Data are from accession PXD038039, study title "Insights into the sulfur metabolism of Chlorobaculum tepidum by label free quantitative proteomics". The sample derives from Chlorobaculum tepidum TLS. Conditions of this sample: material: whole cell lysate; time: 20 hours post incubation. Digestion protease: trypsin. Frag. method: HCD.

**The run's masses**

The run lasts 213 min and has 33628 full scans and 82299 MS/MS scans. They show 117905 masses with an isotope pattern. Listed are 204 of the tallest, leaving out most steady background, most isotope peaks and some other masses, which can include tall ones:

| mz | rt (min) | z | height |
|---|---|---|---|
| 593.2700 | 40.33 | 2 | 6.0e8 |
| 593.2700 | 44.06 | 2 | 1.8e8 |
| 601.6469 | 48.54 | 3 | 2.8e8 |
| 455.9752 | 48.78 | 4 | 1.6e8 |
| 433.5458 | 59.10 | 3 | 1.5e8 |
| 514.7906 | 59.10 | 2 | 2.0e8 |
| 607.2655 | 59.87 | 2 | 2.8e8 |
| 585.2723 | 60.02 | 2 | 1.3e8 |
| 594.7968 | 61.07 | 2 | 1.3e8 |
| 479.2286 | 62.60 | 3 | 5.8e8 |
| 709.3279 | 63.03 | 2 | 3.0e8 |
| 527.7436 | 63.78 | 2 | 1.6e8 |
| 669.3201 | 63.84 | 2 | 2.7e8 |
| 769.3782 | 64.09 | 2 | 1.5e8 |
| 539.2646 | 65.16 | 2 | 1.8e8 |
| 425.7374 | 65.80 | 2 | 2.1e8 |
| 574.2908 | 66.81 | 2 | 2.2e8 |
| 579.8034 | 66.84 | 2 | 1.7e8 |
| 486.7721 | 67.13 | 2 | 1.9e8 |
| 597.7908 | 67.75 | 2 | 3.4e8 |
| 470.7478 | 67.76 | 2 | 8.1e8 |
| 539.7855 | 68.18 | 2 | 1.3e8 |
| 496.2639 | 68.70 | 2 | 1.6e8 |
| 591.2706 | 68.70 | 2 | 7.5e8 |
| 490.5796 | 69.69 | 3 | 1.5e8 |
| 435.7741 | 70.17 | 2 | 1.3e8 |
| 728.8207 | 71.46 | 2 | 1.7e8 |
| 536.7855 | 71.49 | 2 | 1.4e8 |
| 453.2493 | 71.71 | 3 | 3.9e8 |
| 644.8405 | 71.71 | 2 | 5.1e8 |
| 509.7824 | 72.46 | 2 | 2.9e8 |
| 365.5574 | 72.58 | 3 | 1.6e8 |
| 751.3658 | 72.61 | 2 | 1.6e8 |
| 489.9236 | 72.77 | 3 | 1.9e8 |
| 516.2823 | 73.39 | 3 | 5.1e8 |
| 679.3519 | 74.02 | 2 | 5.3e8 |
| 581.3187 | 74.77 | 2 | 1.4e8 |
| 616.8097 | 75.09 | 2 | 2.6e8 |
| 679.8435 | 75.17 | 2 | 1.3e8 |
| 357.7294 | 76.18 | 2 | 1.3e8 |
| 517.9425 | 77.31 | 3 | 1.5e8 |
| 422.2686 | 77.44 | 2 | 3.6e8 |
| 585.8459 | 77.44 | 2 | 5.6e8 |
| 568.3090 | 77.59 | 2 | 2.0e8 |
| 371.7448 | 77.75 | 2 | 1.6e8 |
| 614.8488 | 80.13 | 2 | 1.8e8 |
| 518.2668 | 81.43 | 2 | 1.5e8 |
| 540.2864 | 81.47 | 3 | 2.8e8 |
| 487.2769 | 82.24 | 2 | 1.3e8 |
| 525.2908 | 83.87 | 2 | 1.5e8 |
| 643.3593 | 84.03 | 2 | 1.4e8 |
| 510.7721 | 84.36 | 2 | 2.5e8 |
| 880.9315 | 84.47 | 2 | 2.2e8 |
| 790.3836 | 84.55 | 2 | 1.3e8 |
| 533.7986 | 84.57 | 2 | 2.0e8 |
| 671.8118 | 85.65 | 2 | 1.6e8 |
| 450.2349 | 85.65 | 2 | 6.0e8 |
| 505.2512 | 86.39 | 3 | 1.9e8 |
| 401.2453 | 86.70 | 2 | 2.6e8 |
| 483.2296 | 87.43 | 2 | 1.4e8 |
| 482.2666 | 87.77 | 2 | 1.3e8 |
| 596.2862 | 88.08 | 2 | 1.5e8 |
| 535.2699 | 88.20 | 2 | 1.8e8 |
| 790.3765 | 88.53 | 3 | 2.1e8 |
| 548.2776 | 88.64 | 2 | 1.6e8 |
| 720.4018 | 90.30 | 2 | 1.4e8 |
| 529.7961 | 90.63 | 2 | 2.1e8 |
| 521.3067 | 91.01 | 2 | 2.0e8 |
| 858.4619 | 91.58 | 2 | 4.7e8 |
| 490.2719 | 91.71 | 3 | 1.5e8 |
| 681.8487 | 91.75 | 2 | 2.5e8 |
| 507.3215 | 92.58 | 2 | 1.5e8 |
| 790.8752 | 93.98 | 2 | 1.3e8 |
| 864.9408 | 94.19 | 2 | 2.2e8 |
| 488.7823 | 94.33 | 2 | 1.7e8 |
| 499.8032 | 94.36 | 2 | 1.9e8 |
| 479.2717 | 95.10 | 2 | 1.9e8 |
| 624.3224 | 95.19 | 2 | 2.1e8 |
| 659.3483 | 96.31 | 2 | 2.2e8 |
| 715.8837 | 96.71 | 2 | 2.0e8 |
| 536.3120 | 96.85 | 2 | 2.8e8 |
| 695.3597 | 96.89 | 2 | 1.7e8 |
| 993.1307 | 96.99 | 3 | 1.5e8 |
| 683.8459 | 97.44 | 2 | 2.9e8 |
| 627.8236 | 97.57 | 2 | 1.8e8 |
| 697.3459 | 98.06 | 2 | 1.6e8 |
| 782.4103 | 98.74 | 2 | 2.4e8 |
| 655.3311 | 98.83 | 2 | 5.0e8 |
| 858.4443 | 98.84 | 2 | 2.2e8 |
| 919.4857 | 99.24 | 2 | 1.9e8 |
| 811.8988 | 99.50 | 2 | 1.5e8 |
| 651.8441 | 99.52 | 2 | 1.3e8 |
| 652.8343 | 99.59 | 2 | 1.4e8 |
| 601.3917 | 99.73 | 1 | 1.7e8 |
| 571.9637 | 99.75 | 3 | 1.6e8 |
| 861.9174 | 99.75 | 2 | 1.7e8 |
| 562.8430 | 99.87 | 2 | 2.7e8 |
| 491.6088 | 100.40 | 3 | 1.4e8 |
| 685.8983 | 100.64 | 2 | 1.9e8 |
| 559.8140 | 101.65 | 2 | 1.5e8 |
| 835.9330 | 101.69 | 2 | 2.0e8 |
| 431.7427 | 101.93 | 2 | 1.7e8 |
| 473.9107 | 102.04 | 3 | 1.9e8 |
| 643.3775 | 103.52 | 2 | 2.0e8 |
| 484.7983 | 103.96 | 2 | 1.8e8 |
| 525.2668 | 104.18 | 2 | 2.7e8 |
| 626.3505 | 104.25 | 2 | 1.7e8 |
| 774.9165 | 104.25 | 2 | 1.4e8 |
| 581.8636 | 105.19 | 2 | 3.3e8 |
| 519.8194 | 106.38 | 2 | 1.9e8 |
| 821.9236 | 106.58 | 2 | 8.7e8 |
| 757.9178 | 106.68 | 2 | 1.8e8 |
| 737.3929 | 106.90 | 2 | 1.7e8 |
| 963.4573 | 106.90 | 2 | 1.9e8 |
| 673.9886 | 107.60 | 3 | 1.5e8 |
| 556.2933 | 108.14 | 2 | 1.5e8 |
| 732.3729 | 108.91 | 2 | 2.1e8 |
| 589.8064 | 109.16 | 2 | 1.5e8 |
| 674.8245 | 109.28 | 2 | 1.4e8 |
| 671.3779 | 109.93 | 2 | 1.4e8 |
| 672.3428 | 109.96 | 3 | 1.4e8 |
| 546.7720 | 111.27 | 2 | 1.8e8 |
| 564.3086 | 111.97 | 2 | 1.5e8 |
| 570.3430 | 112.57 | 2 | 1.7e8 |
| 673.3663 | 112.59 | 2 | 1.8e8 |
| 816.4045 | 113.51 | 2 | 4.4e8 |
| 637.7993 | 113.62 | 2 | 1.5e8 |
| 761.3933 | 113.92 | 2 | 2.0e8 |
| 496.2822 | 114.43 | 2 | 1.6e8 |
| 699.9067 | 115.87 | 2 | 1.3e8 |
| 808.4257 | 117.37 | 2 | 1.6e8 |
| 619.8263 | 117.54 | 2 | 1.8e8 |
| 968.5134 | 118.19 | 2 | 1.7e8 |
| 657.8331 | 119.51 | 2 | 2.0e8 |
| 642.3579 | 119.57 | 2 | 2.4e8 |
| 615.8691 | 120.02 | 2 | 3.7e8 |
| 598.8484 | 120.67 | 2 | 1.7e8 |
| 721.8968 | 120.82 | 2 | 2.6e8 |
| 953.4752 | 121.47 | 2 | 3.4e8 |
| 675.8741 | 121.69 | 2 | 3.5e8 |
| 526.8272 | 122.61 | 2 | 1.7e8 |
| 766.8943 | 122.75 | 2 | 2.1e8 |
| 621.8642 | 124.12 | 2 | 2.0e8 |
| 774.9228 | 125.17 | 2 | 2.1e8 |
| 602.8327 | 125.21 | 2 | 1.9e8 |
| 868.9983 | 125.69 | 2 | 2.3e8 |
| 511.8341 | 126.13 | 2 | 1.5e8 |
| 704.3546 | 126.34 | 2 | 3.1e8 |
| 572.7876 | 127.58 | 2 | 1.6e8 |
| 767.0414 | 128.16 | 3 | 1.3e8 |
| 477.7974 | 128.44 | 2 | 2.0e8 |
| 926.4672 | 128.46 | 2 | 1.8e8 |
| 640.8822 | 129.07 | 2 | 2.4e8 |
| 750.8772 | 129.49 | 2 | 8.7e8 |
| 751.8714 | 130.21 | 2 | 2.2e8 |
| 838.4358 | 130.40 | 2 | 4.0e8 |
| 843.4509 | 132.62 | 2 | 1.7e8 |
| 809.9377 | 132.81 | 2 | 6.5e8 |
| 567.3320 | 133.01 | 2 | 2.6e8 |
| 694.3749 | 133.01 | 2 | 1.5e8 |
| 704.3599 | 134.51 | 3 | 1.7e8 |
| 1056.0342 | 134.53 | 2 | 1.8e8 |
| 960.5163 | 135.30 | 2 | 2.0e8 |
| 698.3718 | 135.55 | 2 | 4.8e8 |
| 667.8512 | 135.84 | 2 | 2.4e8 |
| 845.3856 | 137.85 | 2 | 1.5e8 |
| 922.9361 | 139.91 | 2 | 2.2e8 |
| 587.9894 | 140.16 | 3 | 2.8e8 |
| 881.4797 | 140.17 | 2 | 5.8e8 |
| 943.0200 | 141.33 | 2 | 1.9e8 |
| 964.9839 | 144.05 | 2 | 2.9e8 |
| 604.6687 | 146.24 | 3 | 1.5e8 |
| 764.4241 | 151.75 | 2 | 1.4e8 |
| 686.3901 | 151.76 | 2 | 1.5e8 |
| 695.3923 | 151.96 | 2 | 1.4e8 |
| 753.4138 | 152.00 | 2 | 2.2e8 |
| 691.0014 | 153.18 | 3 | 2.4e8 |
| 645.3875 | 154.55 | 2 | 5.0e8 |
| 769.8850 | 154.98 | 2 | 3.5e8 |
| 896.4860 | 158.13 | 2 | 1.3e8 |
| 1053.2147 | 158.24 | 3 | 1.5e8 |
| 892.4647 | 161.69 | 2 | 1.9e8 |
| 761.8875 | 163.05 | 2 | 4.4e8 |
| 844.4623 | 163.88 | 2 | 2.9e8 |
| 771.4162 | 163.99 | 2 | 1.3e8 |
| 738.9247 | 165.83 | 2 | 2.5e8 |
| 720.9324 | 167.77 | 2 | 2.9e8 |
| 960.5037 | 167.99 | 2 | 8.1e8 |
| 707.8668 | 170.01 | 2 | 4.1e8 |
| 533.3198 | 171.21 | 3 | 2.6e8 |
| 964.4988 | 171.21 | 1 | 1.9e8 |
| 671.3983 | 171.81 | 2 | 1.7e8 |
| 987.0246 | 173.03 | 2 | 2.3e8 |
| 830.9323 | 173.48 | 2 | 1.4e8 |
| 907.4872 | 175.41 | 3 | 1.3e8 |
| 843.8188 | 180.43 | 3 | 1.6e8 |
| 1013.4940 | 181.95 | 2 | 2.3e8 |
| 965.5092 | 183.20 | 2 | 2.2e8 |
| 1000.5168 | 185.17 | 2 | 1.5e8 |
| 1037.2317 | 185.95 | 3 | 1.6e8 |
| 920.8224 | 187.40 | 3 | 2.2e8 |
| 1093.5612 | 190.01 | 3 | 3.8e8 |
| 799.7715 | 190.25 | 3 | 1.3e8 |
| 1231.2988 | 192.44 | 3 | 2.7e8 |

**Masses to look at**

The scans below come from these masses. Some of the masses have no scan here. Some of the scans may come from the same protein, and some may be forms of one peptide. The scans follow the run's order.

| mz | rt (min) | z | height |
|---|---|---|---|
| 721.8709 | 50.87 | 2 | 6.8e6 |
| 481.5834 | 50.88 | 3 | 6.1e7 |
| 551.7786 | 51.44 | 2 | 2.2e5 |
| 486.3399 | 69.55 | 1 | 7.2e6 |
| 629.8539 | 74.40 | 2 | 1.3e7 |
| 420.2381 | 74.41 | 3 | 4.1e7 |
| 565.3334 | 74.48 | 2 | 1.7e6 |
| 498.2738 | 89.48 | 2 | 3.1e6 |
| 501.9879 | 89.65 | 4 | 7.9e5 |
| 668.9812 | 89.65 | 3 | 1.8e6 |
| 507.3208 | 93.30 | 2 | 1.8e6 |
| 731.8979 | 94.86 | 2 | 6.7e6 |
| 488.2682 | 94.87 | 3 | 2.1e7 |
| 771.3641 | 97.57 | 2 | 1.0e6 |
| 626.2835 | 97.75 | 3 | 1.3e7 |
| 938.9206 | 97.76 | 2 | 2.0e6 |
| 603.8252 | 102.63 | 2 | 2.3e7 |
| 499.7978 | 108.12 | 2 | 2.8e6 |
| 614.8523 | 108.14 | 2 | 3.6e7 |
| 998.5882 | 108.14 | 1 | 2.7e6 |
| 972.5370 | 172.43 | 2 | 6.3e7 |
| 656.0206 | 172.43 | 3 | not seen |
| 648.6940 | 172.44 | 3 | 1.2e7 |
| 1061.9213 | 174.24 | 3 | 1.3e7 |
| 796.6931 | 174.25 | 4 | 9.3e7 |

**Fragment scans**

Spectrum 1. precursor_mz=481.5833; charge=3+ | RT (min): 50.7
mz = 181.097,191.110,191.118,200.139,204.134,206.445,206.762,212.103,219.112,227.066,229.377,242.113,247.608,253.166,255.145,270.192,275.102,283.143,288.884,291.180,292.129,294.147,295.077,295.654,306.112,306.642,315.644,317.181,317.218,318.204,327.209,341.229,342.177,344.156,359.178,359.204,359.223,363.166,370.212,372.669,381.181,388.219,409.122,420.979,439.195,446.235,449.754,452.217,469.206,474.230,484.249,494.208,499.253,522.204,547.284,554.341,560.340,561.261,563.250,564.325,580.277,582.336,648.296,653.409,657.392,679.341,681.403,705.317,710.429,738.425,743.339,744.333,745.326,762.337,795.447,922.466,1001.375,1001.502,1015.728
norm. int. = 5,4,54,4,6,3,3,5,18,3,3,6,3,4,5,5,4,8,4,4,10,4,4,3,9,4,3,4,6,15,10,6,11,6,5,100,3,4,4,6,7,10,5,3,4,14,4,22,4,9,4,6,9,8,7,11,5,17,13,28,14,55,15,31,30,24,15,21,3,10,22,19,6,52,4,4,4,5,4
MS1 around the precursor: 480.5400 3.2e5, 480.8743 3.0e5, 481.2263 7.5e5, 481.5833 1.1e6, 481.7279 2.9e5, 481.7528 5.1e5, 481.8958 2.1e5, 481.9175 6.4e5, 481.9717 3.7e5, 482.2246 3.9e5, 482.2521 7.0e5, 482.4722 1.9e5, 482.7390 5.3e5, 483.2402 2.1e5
ID: LRAPGSVGGSSDPSR
Reliability: 0.99
Identified fragments:
242.113	internal PGS
253.166	b2-NH3
270.192	b2
315.644	y6-H2O(2+)
341.229	b3
342.177	y3-NH3
344.156	y7-H2O(2+)
359.204	y3
372.669	y8-H2O(2+)
474.230	y4
554.341	a6
561.261	y5
564.325	b6-H2O
582.336	b6
648.296	y6
653.409	a7
681.403	b7
705.317	y7
710.429	a8
738.425	b8
744.333	y8-H2O
762.337	y8
795.447	b9
Probably co-isolated: AFYQASM[+15.9949]K, 2+, precursor 481.23. Ions: b2 219.112, y2 294.147, y3 381.181, y4 452.217, y5 580.277, y6 743.339

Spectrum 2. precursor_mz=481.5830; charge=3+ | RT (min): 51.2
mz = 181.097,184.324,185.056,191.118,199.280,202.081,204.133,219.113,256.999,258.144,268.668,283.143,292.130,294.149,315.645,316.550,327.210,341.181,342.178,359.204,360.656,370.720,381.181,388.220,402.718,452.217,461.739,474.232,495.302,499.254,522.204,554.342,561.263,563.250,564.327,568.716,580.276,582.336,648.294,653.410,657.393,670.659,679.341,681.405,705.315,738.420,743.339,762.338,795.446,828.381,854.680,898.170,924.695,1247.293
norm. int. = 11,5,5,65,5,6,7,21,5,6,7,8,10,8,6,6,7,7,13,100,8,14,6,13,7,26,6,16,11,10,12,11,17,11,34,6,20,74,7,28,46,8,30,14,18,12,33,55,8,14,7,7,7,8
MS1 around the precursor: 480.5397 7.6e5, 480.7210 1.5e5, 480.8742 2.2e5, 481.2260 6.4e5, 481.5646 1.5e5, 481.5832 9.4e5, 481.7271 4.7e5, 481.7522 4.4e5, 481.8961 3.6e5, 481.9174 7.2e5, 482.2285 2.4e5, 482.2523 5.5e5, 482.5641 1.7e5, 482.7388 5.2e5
The same precursor as scan 1. The peaks in common include scan 1's b8, b9, y3, y4, y5, y6, y7 and y8.
ID: LRAPGSVGGSSDPSR
Reliability: 0.99
Identified fragments:
202.081	internal GGS
315.645	y6-H2O(2+)
341.181	internal PGSV
342.178	y3-NH3
359.204	y3
474.232	y4
495.302	b5
554.342	a6
561.263	y5
564.327	b6-H2O
582.336	b6
648.294	y6
653.410	a7
681.405	b7
705.315	y7
738.420	b8
762.338	y8
795.446	b9
Probably co-isolated: AFYQASM[+15.9949]K, 2+, precursor 481.23. Ions: b2 219.113, y2 294.149, y3 381.181, y4 452.217, y5 580.276, y6 743.339

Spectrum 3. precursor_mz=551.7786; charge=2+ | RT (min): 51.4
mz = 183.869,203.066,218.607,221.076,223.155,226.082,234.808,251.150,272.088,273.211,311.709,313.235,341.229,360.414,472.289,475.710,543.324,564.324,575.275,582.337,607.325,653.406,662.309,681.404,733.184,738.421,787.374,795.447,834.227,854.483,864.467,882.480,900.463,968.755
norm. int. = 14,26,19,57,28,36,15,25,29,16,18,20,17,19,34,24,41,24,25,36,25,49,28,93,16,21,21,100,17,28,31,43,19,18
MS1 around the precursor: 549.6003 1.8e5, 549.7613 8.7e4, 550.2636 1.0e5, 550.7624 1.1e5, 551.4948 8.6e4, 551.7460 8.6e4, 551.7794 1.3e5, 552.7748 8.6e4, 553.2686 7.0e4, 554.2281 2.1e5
Relative to scan 2, the neutral mass is about 340.18 Da lighter. Shared peaks include scan 2's b6, b7, b8 and b9. Shifted by that mass: scan 2's y5 to 221.076 (y2 here).
ID: LRAPGSVGGSSD
Reliability: 0.99
Identified fragments:
203.066	y2-H2O
221.076	y2
313.235	a3
341.229	b3
564.324	b6-H2O
582.337	b6
653.406	a7
681.404	b7
738.421	b8
795.447	b9
854.483	a10
864.467	b10-H2O
882.480	b10

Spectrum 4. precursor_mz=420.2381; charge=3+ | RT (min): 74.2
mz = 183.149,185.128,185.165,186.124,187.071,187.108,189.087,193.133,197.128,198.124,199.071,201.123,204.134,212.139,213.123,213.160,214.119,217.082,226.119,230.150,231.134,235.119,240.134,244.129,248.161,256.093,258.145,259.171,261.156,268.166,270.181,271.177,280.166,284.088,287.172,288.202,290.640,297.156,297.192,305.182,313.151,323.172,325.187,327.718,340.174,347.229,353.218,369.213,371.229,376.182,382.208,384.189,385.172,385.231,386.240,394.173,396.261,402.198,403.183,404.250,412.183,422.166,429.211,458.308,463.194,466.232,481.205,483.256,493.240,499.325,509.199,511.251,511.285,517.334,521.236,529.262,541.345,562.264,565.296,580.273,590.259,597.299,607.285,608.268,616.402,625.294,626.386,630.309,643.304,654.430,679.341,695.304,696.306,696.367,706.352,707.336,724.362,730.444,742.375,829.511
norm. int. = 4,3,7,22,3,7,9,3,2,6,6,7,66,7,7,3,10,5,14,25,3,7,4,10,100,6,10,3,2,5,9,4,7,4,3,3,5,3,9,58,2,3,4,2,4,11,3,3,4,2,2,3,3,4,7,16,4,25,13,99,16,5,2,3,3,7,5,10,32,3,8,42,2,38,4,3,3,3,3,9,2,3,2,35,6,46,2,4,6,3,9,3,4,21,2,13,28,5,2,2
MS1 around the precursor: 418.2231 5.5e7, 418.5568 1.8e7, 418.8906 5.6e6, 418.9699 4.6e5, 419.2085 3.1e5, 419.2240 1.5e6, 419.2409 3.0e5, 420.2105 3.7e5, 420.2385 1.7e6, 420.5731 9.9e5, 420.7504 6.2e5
ID: EGDKVNVLGVTK
Reliability: 0.99
Identified fragments:
185.165	internal VL-CO
186.124	internal VN-CO
187.071	b2
201.123	internal VT
213.160	internal VL
214.119	internal VN
230.150	y2-H2O
231.134	y2-NH3
240.134	internal GVT-H2O
244.129	internal DK
248.161	y2
258.145	internal GVT
259.171	y5(2+)
270.181	internal VLG
284.088	b3-H2O
313.151	b6-H2O(2+)
347.229	y3
371.229	internal LGVT
386.240	y4-H2O
404.250	y4
412.183	b4-H2O
499.325	y5-H2O
511.251	b5-H2O
517.334	y5
529.262	b5
616.402	y6
625.294	b6-H2O
643.304	b6
724.362	b7-H2O
730.444	y7
742.375	b7
829.511	y8

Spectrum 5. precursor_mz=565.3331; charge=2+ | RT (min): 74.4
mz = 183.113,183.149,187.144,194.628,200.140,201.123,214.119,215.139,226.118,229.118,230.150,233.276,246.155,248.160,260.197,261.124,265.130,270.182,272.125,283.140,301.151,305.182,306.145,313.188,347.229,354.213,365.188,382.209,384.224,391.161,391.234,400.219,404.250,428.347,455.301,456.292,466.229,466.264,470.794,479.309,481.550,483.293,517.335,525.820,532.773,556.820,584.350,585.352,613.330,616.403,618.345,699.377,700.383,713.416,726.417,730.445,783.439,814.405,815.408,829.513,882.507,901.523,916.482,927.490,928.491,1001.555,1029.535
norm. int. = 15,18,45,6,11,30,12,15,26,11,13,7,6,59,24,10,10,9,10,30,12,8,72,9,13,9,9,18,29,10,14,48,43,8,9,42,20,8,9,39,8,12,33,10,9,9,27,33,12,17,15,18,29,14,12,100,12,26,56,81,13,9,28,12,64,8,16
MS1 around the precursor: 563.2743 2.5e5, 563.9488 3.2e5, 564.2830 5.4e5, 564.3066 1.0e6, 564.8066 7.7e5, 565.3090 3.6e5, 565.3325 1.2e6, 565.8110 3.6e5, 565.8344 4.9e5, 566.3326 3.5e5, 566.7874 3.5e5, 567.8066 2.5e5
Relative to scan 4, the neutral mass is about 129.04 Da lighter. The peaks in common include scan 4's y2, y3, y4, y5, y6, y7 and y8. Shifted by that mass: scan 4's b5 to 400.219 (b4 here), b7 to 613.330 (b6 here).
ID: GDKVNVLGVTK
Reliability: 0.99
Identified fragments:
230.150	y2-H2O
248.160	y2
270.182	internal VLG
283.140	b3-H2O
301.151	b3
313.188	internal VNV
347.229	y3
382.209	b4-H2O
384.224	internal NVLG
400.219	b4
404.250	y4
470.794	y9-NH3(2+)
479.309	y9(2+)
517.335	y5
556.820	precursor-NH3(2+)
613.330	b6
616.403	y6
713.416	y7-NH3
726.417	b7
730.445	y7
783.439	b8
829.513	y8
882.507	b9

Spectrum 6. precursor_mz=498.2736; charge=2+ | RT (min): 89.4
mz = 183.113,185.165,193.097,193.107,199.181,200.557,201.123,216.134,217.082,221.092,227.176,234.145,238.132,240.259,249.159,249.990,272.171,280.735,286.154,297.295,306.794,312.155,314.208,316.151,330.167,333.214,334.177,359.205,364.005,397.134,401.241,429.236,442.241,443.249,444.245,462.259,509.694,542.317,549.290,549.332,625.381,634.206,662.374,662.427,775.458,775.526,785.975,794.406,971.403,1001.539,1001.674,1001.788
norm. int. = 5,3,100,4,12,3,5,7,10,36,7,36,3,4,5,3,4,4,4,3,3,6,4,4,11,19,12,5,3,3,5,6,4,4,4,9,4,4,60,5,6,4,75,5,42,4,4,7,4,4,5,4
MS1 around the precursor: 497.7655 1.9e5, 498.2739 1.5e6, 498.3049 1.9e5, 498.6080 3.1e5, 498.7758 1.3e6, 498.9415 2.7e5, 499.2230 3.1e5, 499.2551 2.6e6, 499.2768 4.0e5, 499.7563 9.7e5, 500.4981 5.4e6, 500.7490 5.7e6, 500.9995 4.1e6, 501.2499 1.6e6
ID: GYILSEVSK
Reliability: 0.99
Identified fragments:
183.113	internal LS-H2O
193.097	a2
199.181	internal IL-CO
201.123	internal LS
216.134	y2-H2O
217.082	internal SE
221.092	b2
227.176	internal IL
234.145	y2
312.155	internal LSE-H2O
314.208	internal ILS
316.151	internal SEV
330.167	internal LSE
333.214	y3
334.177	b3
429.236	internal LSEV
443.249	internal ILSE
444.245	y4-H2O
462.259	y4
549.290	y5
662.374	y6
775.458	y7

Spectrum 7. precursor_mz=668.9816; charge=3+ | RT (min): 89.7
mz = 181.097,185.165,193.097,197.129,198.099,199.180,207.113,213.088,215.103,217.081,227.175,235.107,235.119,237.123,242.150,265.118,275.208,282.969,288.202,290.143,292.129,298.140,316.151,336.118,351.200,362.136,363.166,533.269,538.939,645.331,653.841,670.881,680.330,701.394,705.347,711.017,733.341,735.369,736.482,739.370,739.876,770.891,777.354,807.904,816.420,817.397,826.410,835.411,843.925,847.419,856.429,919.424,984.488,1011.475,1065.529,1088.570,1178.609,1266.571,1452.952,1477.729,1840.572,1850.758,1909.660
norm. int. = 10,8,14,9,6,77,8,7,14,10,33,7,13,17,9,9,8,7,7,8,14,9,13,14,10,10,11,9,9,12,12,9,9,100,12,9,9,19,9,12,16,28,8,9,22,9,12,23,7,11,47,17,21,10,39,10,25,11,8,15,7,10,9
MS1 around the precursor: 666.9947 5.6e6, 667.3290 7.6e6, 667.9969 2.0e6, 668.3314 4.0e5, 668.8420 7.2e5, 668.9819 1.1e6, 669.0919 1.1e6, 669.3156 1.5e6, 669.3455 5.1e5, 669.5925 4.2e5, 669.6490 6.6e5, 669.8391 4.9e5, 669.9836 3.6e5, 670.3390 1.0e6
ID: DGYEAYQLGFGERDEKK
Reliability: 0.90
Identified fragments:
275.208	y2
336.118	b3
363.166	internal AYQ
533.269	y9(2+)
645.331	y11-NH3(2+)
653.841	y11(2+)
735.369	y12(2+)
770.891	y13(2+)
826.410	y14-H2O(2+)
835.411	y14(2+)
1065.529	y9
1178.609	y10

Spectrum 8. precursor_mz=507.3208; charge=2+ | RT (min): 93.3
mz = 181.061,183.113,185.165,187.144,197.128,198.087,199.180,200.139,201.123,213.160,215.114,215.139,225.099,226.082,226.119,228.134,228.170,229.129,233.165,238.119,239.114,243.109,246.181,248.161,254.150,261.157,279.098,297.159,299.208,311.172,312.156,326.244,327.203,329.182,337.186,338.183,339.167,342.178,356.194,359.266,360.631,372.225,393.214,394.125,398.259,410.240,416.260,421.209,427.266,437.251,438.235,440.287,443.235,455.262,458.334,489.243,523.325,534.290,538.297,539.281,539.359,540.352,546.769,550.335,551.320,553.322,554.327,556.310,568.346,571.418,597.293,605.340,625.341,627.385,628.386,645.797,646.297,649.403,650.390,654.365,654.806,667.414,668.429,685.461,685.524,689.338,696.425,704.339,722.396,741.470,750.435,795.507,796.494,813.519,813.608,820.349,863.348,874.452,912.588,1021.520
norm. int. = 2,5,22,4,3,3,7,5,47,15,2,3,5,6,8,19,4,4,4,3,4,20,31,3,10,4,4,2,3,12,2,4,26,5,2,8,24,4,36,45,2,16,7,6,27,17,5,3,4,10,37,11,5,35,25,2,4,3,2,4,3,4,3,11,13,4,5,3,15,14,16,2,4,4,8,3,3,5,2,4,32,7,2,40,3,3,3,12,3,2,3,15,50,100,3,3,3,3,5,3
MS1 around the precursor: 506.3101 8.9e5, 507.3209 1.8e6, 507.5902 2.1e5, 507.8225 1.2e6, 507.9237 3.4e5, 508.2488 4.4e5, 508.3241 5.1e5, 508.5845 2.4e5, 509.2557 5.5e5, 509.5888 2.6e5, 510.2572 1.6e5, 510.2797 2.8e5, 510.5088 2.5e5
ID: TVQNLVIVK
Reliability: 0.99
Identified fragments:
183.113	b2-H2O
201.123	b2
228.170	y2-H2O
246.181	y2
311.172	b3-H2O
312.156	b3-NH3
326.244	internal LVI
327.203	internal NLV
329.182	b3
342.178	internal VQN
356.194	internal QNL
359.266	y3
440.287	internal NLVI
455.262	internal VQNL
458.334	y4
538.297	b5-H2O
539.281	b5-NH3
556.310	b5
571.418	y5
668.429	y6-NH3
685.461	y6
796.494	y7-NH3
813.519	y7
912.588	y8

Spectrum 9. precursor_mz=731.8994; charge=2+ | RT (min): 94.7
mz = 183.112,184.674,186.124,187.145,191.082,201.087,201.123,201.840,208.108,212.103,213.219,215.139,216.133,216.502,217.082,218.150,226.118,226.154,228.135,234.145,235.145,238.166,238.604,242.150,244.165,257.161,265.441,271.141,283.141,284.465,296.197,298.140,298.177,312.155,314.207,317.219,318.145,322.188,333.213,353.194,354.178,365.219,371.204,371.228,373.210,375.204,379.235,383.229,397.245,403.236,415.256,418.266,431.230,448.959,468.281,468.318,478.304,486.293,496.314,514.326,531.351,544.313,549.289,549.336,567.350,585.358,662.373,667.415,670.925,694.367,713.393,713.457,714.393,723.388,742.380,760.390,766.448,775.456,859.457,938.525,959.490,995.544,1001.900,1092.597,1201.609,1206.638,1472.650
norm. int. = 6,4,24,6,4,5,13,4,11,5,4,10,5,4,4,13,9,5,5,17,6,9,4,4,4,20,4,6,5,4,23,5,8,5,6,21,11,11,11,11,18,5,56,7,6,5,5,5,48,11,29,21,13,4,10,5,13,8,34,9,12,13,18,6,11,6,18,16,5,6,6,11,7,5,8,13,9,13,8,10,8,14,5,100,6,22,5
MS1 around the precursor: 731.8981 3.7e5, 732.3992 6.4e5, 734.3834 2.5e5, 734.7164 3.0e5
Against scan 6, this peptide measures about 467.25 Da heavier. The peaks in common include that scan's y2, y3, y5, y6 and y7.
ID: AGKNPGYILSEVSK
Reliability: 0.99
Identified fragments:
216.133	y2-H2O
234.145	y2
257.161	b3
296.197	internal ILS-H2O
314.207	internal ILS
318.145	internal PGY
333.213	y3
353.194	b4-H2O
354.178	b4-NH3
371.204	b4
431.230	internal PGYI
544.313	internal PGYIL
549.289	y5
662.373	y6
723.388	precursor-NH3(2+)
775.456	y7
938.525	y8
995.544	y9
1092.597	y10
1206.638	y11

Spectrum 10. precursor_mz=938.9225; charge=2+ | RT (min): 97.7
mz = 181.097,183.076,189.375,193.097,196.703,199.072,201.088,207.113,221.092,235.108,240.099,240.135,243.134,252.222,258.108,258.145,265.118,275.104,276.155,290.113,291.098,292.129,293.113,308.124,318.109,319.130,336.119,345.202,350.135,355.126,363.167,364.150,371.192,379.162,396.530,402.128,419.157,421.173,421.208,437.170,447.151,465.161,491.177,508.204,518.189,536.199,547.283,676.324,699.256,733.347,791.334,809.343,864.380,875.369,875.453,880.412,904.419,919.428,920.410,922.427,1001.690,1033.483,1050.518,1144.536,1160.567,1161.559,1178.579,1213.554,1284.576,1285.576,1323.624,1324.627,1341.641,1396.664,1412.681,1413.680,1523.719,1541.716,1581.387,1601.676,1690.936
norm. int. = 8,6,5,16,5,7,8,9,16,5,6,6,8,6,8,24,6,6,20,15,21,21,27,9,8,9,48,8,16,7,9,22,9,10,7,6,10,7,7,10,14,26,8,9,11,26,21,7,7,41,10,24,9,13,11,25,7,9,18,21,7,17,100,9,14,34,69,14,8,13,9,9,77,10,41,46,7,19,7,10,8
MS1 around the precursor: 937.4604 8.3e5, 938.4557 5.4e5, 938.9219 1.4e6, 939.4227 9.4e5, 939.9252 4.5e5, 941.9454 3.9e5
ID: DGYEAYQLGFGERDEK
Reliability: 0.99
Identified fragments:
183.076	internal EA-H2O
193.097	internal GY-CO
201.088	internal EA
207.113	internal AY-CO
221.092	internal GY
235.108	internal AY
258.145	y2-H2O
265.118	internal YE-CO
275.104	internal YE-H2O
276.155	y2
292.129	internal YQ
293.113	internal YE
308.124	a3
318.109	b3-H2O
336.119	b3
350.135	internal GYE
363.167	internal AYQ
364.150	internal YEA
421.173	internal GYEA
447.151	b4-H2O
465.161	b4
508.204	a5
518.189	b5-H2O
536.199	b5
547.283	y4
676.324	y5
699.256	b6
733.347	y6
880.412	y7
919.428	y8-H2O
920.410	y8-NH3
1050.518	y9
1160.567	y10-H2O
1161.559	y10-NH3
1178.579	y10
1323.624	y11-H2O
1324.627	y11-NH3
1341.641	y11
1412.681	y12
1413.680	y12 iso1
1523.719	y13-H2O
1541.716	y13
1601.676	b14

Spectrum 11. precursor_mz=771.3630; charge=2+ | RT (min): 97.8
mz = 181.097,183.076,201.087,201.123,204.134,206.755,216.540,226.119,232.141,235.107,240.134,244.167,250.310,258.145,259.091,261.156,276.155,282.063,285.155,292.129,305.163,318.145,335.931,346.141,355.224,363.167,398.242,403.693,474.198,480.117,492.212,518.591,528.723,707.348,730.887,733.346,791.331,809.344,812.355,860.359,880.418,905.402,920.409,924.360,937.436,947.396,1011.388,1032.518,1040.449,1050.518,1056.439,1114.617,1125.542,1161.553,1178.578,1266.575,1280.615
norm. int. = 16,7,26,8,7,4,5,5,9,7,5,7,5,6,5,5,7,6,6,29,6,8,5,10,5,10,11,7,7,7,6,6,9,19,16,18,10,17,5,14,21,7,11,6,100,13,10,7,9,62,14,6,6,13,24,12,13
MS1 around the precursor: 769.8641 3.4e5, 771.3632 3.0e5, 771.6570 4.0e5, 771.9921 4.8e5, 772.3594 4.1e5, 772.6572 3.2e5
Compared with scan 10, the neutral mass is about 335.12 Da lighter. Shared peaks include scan 10's y2, y6, y7, y9 and y10. Moved by the same mass: that scan's b5 to 201.087 (b2 here), b14 to 1266.575 (b11 here).
ID: EAYQLGFGERDEK
Reliability: 0.99
Identified fragments:
183.076	b2-H2O
201.087	b2
235.107	internal AY
258.145	y2-H2O
276.155	y2
292.129	internal YQ
346.141	b3-H2O
363.167	internal AYQ
474.198	b4-H2O
492.212	b4
733.346	y6
880.418	y7
920.409	y8-NH3
937.436	y8
1032.518	y9-H2O
1050.518	y9
1161.553	y10-NH3
1178.578	y10
1266.575	b11

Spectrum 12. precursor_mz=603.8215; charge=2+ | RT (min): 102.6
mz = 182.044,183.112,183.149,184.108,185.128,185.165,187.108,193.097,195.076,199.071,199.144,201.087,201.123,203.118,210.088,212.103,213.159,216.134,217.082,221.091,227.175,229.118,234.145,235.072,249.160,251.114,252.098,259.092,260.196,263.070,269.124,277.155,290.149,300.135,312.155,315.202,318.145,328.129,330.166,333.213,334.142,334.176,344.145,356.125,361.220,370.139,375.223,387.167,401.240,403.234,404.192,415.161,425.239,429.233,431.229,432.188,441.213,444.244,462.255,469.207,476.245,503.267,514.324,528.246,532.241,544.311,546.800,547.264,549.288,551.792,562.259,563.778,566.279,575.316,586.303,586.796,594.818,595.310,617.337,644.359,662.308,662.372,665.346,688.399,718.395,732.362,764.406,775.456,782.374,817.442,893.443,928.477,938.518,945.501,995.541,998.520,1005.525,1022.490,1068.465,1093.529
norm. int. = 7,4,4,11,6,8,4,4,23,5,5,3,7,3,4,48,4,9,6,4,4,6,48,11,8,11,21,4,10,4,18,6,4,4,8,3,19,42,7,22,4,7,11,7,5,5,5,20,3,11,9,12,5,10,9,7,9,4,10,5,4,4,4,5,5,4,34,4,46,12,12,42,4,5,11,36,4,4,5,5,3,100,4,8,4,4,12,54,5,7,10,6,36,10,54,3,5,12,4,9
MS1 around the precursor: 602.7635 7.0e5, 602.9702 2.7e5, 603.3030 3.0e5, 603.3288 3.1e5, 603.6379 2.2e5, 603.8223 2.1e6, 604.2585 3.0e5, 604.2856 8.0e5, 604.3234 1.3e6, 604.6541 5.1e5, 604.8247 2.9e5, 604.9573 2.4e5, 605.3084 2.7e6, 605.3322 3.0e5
Relative to scan 6, this peptide measures about 211.10 Da heavier. The peaks in common include that scan's y2, y3, y4, y5, y6 and y7. Moved by the same mass: scan 6's b2 to 432.188 (b4 here).
ID: NPGYILSEVSK
Reliability: 0.99
Identified fragments:
183.112	internal LS-H2O
184.108	a2
187.108	internal VS
193.097	internal GY-CO
195.076	b2-NH3
199.071	internal SE-H2O
201.123	internal LS
212.103	b2
216.134	y2-H2O
217.082	internal SE
221.091	internal GY
227.175	internal IL
229.118	internal EV
234.145	y2
249.160	internal YI-CO
251.114	b3-H2O
252.098	b3-NH3
269.124	b3
277.155	internal YI
312.155	internal LSE-H2O
315.202	y3-H2O
318.145	internal PGY
330.166	internal LSE
333.213	y3
334.176	internal GYI
404.192	a4
415.161	b4-NH3
429.233	internal LSEV
431.229	internal PGYI
432.188	b4
444.244	y4-H2O
462.255	y4
528.246	b5-NH3
544.311	internal PGYIL
546.800	y10(2+)
549.288	y5
594.818	precursor-H2O(2+)
595.310	precursor-NH3(2+)
644.359	y6-H2O
662.372	y6
775.456	y7
938.518	y8
995.541	y9

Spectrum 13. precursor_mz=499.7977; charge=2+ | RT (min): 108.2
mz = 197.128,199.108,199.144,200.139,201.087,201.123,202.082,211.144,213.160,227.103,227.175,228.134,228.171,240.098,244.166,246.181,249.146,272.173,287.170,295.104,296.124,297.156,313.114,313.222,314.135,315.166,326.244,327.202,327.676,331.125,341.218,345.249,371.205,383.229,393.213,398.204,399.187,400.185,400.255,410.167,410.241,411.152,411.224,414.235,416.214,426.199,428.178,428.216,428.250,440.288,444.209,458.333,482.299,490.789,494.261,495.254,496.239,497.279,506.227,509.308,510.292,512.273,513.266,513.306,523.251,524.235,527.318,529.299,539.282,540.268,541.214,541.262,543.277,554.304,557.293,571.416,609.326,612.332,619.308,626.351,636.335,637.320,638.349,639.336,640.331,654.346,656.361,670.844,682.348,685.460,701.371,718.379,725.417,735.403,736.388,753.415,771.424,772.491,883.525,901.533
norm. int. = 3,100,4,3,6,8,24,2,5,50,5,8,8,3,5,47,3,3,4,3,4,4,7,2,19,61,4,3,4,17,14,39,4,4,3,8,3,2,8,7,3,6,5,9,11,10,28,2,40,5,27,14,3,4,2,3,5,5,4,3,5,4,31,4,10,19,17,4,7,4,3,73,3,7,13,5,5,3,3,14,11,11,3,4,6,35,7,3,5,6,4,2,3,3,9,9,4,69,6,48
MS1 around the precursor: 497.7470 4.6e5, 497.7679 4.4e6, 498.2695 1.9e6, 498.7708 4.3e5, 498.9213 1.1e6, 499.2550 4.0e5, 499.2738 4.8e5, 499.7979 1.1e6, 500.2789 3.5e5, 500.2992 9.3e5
ID: PESNLIVVK
Reliability: 0.99
Identified fragments:
199.108	a2
199.144	internal VV
200.139	internal NL-CO
202.082	internal SN
213.160	internal IV
227.103	b2
227.175	internal LI
228.134	internal NL
228.171	y2-H2O
246.181	y2
296.124	b3-H2O
297.156	internal SNL-H2O
313.114	internal ESN-H2O
314.135	b3
315.166	internal SNL
326.244	internal LIV
331.125	internal ESN
341.218	internal NLI
345.249	y3
400.185	a4
410.167	b4-H2O
411.152	b4-NH3
428.178	b4
428.250	internal SNLI
440.288	internal NLIV
444.209	internal ESNL
458.333	y4
490.789	precursor-H2O(2+)
513.266	a5
523.251	b5-H2O
524.235	b5-NH3
541.262	b5
571.416	y5
626.351	a6
636.335	b6-H2O
637.320	b6-NH3
654.346	b6
685.460	y6
725.417	a7
735.403	b7-H2O
736.388	b7-NH3
753.415	b7
772.491	y7
883.525	y8-H2O
901.533	y8

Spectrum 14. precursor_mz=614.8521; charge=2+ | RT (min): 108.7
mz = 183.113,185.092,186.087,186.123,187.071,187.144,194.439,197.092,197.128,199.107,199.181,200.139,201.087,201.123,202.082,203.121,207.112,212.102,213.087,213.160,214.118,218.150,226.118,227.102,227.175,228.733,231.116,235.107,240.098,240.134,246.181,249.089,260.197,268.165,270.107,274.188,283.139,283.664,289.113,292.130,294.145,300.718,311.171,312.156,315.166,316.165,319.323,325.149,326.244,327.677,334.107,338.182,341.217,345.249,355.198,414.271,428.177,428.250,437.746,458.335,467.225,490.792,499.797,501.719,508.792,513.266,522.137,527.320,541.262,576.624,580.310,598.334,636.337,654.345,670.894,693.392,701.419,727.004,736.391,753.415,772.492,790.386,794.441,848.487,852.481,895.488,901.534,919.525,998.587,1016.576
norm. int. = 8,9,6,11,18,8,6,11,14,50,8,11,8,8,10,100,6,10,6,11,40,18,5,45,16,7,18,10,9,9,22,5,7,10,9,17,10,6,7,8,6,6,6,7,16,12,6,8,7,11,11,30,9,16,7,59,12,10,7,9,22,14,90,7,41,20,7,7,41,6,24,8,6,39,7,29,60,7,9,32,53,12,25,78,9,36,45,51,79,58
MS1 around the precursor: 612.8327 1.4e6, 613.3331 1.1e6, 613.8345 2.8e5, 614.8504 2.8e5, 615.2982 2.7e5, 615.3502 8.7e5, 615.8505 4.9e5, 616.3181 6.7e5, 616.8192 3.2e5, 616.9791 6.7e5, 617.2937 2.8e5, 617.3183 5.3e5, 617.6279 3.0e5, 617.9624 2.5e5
Compared with scan 13, this peptide measures about 230.11 Da heavier. The two peak together, so the shorter may have broken off the longer in the ion source. The peaks in common include scan 13's y2, y3, y4, y7 and y8.
ID: VMPESNLIVVK
Reliability: 0.99
Identified fragments:
203.121	a2
231.116	b2
246.181	y2
315.166	internal SNL
326.244	internal LIV
341.217	internal NLI
345.249	y3
428.177	internal PESN
428.250	internal SNLI
458.335	y4
490.792	y9-H2O(2+)
499.797	y9(2+)
541.262	internal PESNL
654.345	internal PESNLI
772.492	y7
901.534	y8
998.587	y9
Probably co-isolated: VNPAFSLSPVAK, 2+, precursor 615.35. Ions: b2 214.118, y2 218.150, b3 311.171, y4 414.271, y7 701.419, y8 848.487, y9 919.525, y10 1016.576

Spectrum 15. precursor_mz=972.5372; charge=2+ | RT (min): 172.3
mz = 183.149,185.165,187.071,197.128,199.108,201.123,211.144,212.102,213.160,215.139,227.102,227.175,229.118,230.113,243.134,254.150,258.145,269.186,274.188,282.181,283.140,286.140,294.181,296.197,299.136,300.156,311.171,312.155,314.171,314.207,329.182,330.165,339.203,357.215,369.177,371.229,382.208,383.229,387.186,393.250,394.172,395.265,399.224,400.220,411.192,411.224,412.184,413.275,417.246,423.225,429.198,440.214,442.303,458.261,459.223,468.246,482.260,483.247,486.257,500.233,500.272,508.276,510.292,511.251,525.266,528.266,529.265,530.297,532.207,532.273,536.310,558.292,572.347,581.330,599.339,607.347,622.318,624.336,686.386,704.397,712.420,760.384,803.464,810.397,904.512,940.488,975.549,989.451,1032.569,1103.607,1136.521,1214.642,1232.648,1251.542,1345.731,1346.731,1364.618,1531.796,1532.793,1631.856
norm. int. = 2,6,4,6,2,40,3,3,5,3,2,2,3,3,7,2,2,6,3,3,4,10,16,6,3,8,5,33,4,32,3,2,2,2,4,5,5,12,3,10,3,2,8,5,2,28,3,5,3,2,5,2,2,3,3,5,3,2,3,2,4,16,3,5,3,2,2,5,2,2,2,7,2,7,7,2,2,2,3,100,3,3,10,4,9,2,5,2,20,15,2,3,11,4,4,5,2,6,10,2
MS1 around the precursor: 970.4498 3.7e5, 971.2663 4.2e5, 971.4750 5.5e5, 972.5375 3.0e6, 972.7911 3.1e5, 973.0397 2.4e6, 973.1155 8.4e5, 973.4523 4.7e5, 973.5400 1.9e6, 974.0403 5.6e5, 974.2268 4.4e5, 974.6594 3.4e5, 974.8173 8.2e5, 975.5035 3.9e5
ID: SLIVGELEAGATVPVDVFK
Reliability: 0.99
Identified fragments:
185.165	internal IV-CO
187.071	internal GE
197.128	internal VP
201.123	b2
212.102	internal GAT-H2O
213.160	internal IV
215.139	internal EL-CO
227.175	internal LI
230.113	internal GAT
243.134	internal EL
286.140	internal VGE
294.181	y2
296.197	b3-H2O
300.156	internal GEL
312.155	internal PVD
314.171	internal LEA
314.207	b3
329.182	internal GATV
393.250	y3
395.265	b4-H2O
399.224	internal IVGE
411.224	internal VPVD
413.275	b4
429.198	internal GELE
508.276	y4
558.292	internal PVDVF
581.330	b6-H2O
599.339	b6
607.347	y5
686.386	y6-H2O
704.397	y6
712.420	b7
803.464	y7
904.512	y8
975.549	y9
1032.569	y10
1103.607	y11
1214.642	y12-H2O
1232.648	y12
1345.731	y13
1346.731	y13 iso1
1531.796	y15
1532.793	y15 iso1

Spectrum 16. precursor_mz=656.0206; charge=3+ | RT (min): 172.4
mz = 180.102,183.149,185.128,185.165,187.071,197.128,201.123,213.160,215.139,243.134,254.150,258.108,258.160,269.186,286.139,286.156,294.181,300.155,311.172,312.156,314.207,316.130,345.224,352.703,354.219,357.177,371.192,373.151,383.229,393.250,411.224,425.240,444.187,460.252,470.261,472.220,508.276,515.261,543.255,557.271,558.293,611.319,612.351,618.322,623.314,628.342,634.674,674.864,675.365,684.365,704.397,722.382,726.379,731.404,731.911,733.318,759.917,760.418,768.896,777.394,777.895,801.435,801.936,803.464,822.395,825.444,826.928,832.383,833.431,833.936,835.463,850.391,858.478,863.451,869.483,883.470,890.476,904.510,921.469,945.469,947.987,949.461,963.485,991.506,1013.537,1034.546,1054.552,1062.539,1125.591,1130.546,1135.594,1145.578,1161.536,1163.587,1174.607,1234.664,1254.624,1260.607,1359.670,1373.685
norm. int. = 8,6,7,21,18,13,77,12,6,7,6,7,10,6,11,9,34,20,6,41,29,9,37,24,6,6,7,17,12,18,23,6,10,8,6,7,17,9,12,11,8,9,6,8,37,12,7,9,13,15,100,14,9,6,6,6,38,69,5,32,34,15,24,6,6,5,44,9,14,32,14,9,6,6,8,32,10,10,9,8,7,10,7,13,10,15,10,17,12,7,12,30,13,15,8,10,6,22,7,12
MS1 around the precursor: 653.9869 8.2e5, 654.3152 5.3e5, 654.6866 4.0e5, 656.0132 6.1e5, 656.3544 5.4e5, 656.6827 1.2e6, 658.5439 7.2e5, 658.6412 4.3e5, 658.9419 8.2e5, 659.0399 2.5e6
Relative to scan 15, this peptide measures about 21.98 Da heavier. The peaks in common include scan 15's b2, b3, y2, y3, y4, y6, y7 and y8. Moved by the same mass: that scan's y12 to 1254.624.
ID: SLIVGELEAGATVPVDVFK and a sodium ion in place of a proton (+21.982 Da), position not fixed by the fragments
Reliability: 0.90
Identified fragments:
197.128	y3(2+)
201.123	b2
286.139	internal VGE
294.181	y2
300.155	internal GEL
312.156	internal PVD
314.207	b3
352.703	y6(2+)
393.250	y3
411.224	internal VPVD
508.276	y4
558.293	internal PVDVF
684.365	y13(2+)
704.397	y6
777.394	y15(2+)
777.895	y15(2+) iso1
803.464	y7
826.928	y16(2+)
863.451	b8
883.470	y17(2+)
904.510	y8
991.506	b10
1034.546	a11
1062.539	b11
1135.594	a12
1145.578	b12-H2O
1163.587	b12
1254.624	y12

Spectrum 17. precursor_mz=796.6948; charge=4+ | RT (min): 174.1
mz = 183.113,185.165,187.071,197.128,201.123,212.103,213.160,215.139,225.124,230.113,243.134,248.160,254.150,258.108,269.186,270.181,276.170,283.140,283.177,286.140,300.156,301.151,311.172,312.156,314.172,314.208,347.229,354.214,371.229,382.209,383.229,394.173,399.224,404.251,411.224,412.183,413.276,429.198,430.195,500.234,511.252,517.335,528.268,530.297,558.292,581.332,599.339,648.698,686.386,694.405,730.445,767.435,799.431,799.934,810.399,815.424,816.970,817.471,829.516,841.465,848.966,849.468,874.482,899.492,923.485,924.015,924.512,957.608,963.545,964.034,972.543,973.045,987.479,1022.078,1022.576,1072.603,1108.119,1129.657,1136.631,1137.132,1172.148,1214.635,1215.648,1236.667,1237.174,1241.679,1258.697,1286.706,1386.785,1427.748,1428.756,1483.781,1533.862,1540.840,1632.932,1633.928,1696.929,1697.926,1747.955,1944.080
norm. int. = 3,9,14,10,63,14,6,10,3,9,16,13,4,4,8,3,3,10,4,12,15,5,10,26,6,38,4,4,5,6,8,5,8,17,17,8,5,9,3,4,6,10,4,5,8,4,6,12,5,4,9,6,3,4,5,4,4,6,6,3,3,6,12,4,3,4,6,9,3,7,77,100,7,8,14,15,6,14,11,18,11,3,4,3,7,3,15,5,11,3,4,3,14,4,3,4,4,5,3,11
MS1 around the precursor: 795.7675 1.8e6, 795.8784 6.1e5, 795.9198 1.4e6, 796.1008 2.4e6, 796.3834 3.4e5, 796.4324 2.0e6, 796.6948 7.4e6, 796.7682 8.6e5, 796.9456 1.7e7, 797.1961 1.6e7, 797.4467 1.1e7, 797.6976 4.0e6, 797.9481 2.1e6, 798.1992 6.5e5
Relative to scan 15, the neutral mass is about 1239.69 Da heavier. The peaks in common include scan 15's b2, b3, b4 and b6. Shifted by that mass: scan 15's y2 to 1533.862 (y14 here), y3 to 1632.932 (y15 here), y4 to 1747.955 (y16 here), y6 to 1944.080 (y18 here).
ID: SLIVGELEAGATVPVDVFKEGDKVNVLGVTK
Reliability: 0.99
Identified fragments:
183.113	b2-H2O
185.165	internal IV-CO
187.071	internal GE
197.128	internal VP
201.123	b2
212.103	internal GAT-H2O
213.160	internal IV
215.139	internal EL-CO
225.124	internal EL-H2O
230.113	internal GAT
243.134	internal EL
248.160	y2
258.108	internal EAG
270.181	internal IVG
276.170	internal FK
286.140	internal VGE
300.156	internal GEL
301.151	internal GDK
312.156	internal PVD
314.172	internal LEA
314.208	b3
347.229	y3
371.229	internal LGVT
399.224	internal IVGE
404.251	y4
411.224	internal VPVD
413.276	b4
429.198	internal GELE
430.195	internal KEGD
517.335	y5
558.292	internal PVDVF
581.332	b6-H2O
599.339	b6
648.698	y18(3+)
686.386	internal PVDVFK
730.445	y7
767.435	y14(2+)
816.970	y15(2+)
817.471	y15(2+) iso1
829.516	y8
841.465	b8
874.482	y16(2+)
924.015	y17(2+)
924.512	y17(2+) iso1
957.608	y9
964.034	y18-NH3(2+)
972.543	y18(2+)
973.045	y18(2+) iso1
1022.078	y19(2+)
1022.576	y19(2+) iso1
1072.603	y20(2+)
1108.119	y21(2+)
1129.657	y11
1136.631	y22(2+)
1137.132	y22(2+) iso1
1172.148	y23(2+)
1236.667	y24(2+)
1237.174	y24(2+) iso1
1241.679	y12-NH3
1258.697	y12
1386.785	y13
1533.862	y14
1632.932	y15
1633.928	y15 iso1
1747.955	y16
1944.080	y18

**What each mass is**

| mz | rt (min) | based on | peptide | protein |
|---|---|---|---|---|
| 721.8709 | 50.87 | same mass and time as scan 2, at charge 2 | LRAPGSVGGSSDPSR | rplC |
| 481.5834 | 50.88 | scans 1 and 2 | LRAPGSVGGSSDPSR | rplC |
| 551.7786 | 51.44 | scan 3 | LRAPGSVGGSSD | rplC |
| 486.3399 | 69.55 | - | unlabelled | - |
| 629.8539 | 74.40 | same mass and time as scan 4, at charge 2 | EGDKVNVLGVTK | rplC |
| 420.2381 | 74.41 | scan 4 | EGDKVNVLGVTK | rplC |
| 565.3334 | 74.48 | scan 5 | GDKVNVLGVTK | rplC |
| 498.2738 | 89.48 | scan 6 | GYILSEVSK | rplC |
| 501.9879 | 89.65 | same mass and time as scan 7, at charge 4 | DGYEAYQLGFGERDEKK | rplC |
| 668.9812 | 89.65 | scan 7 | DGYEAYQLGFGERDEKK | rplC |
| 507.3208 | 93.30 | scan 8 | TVQNLVIVK | rplC |
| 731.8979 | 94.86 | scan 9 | AGKNPGYILSEVSK | rplC |
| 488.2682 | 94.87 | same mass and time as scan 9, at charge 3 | AGKNPGYILSEVSK | rplC |
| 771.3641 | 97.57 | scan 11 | EAYQLGFGERDEK | rplC |
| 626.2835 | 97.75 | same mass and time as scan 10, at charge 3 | DGYEAYQLGFGERDEK | rplC |
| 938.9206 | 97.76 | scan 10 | DGYEAYQLGFGERDEK | rplC |
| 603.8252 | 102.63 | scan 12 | NPGYILSEVSK | rplC |
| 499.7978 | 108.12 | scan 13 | PESNLIVVK | rplC |
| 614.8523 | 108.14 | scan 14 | VMPESNLIVVK | rplC |
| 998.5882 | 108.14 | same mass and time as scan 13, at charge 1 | PESNLIVVK | rplC |
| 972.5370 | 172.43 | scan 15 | SLIVGELEAGATVPVDVFK | rplC |
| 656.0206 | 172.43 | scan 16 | SLIVGELEAGATVPVDVFK, carrying a sodium ion in place of a proton (+21.982 Da) at an undetermined site | rplC |
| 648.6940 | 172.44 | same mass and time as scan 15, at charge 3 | SLIVGELEAGATVPVDVFK | rplC |
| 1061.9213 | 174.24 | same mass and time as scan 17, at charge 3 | SLIVGELEAGATVPVDVFKEGDKVNVLGVTK | rplC |
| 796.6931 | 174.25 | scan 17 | SLIVGELEAGATVPVDVFKEGDKVNVLGVTK | rplC |

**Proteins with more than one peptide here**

- Scans 1, 2, 3, 4, 5, 6, 7, 8, 9, 10, 11, 12, 13, 14, 15, 16 and 17: 15 peptides of Large ribosomal subunit protein uL3 (rplC, Q8KAH2). These scans cover residues 43-59, 71-115, 141-155 and 172-191 of its 209 residues.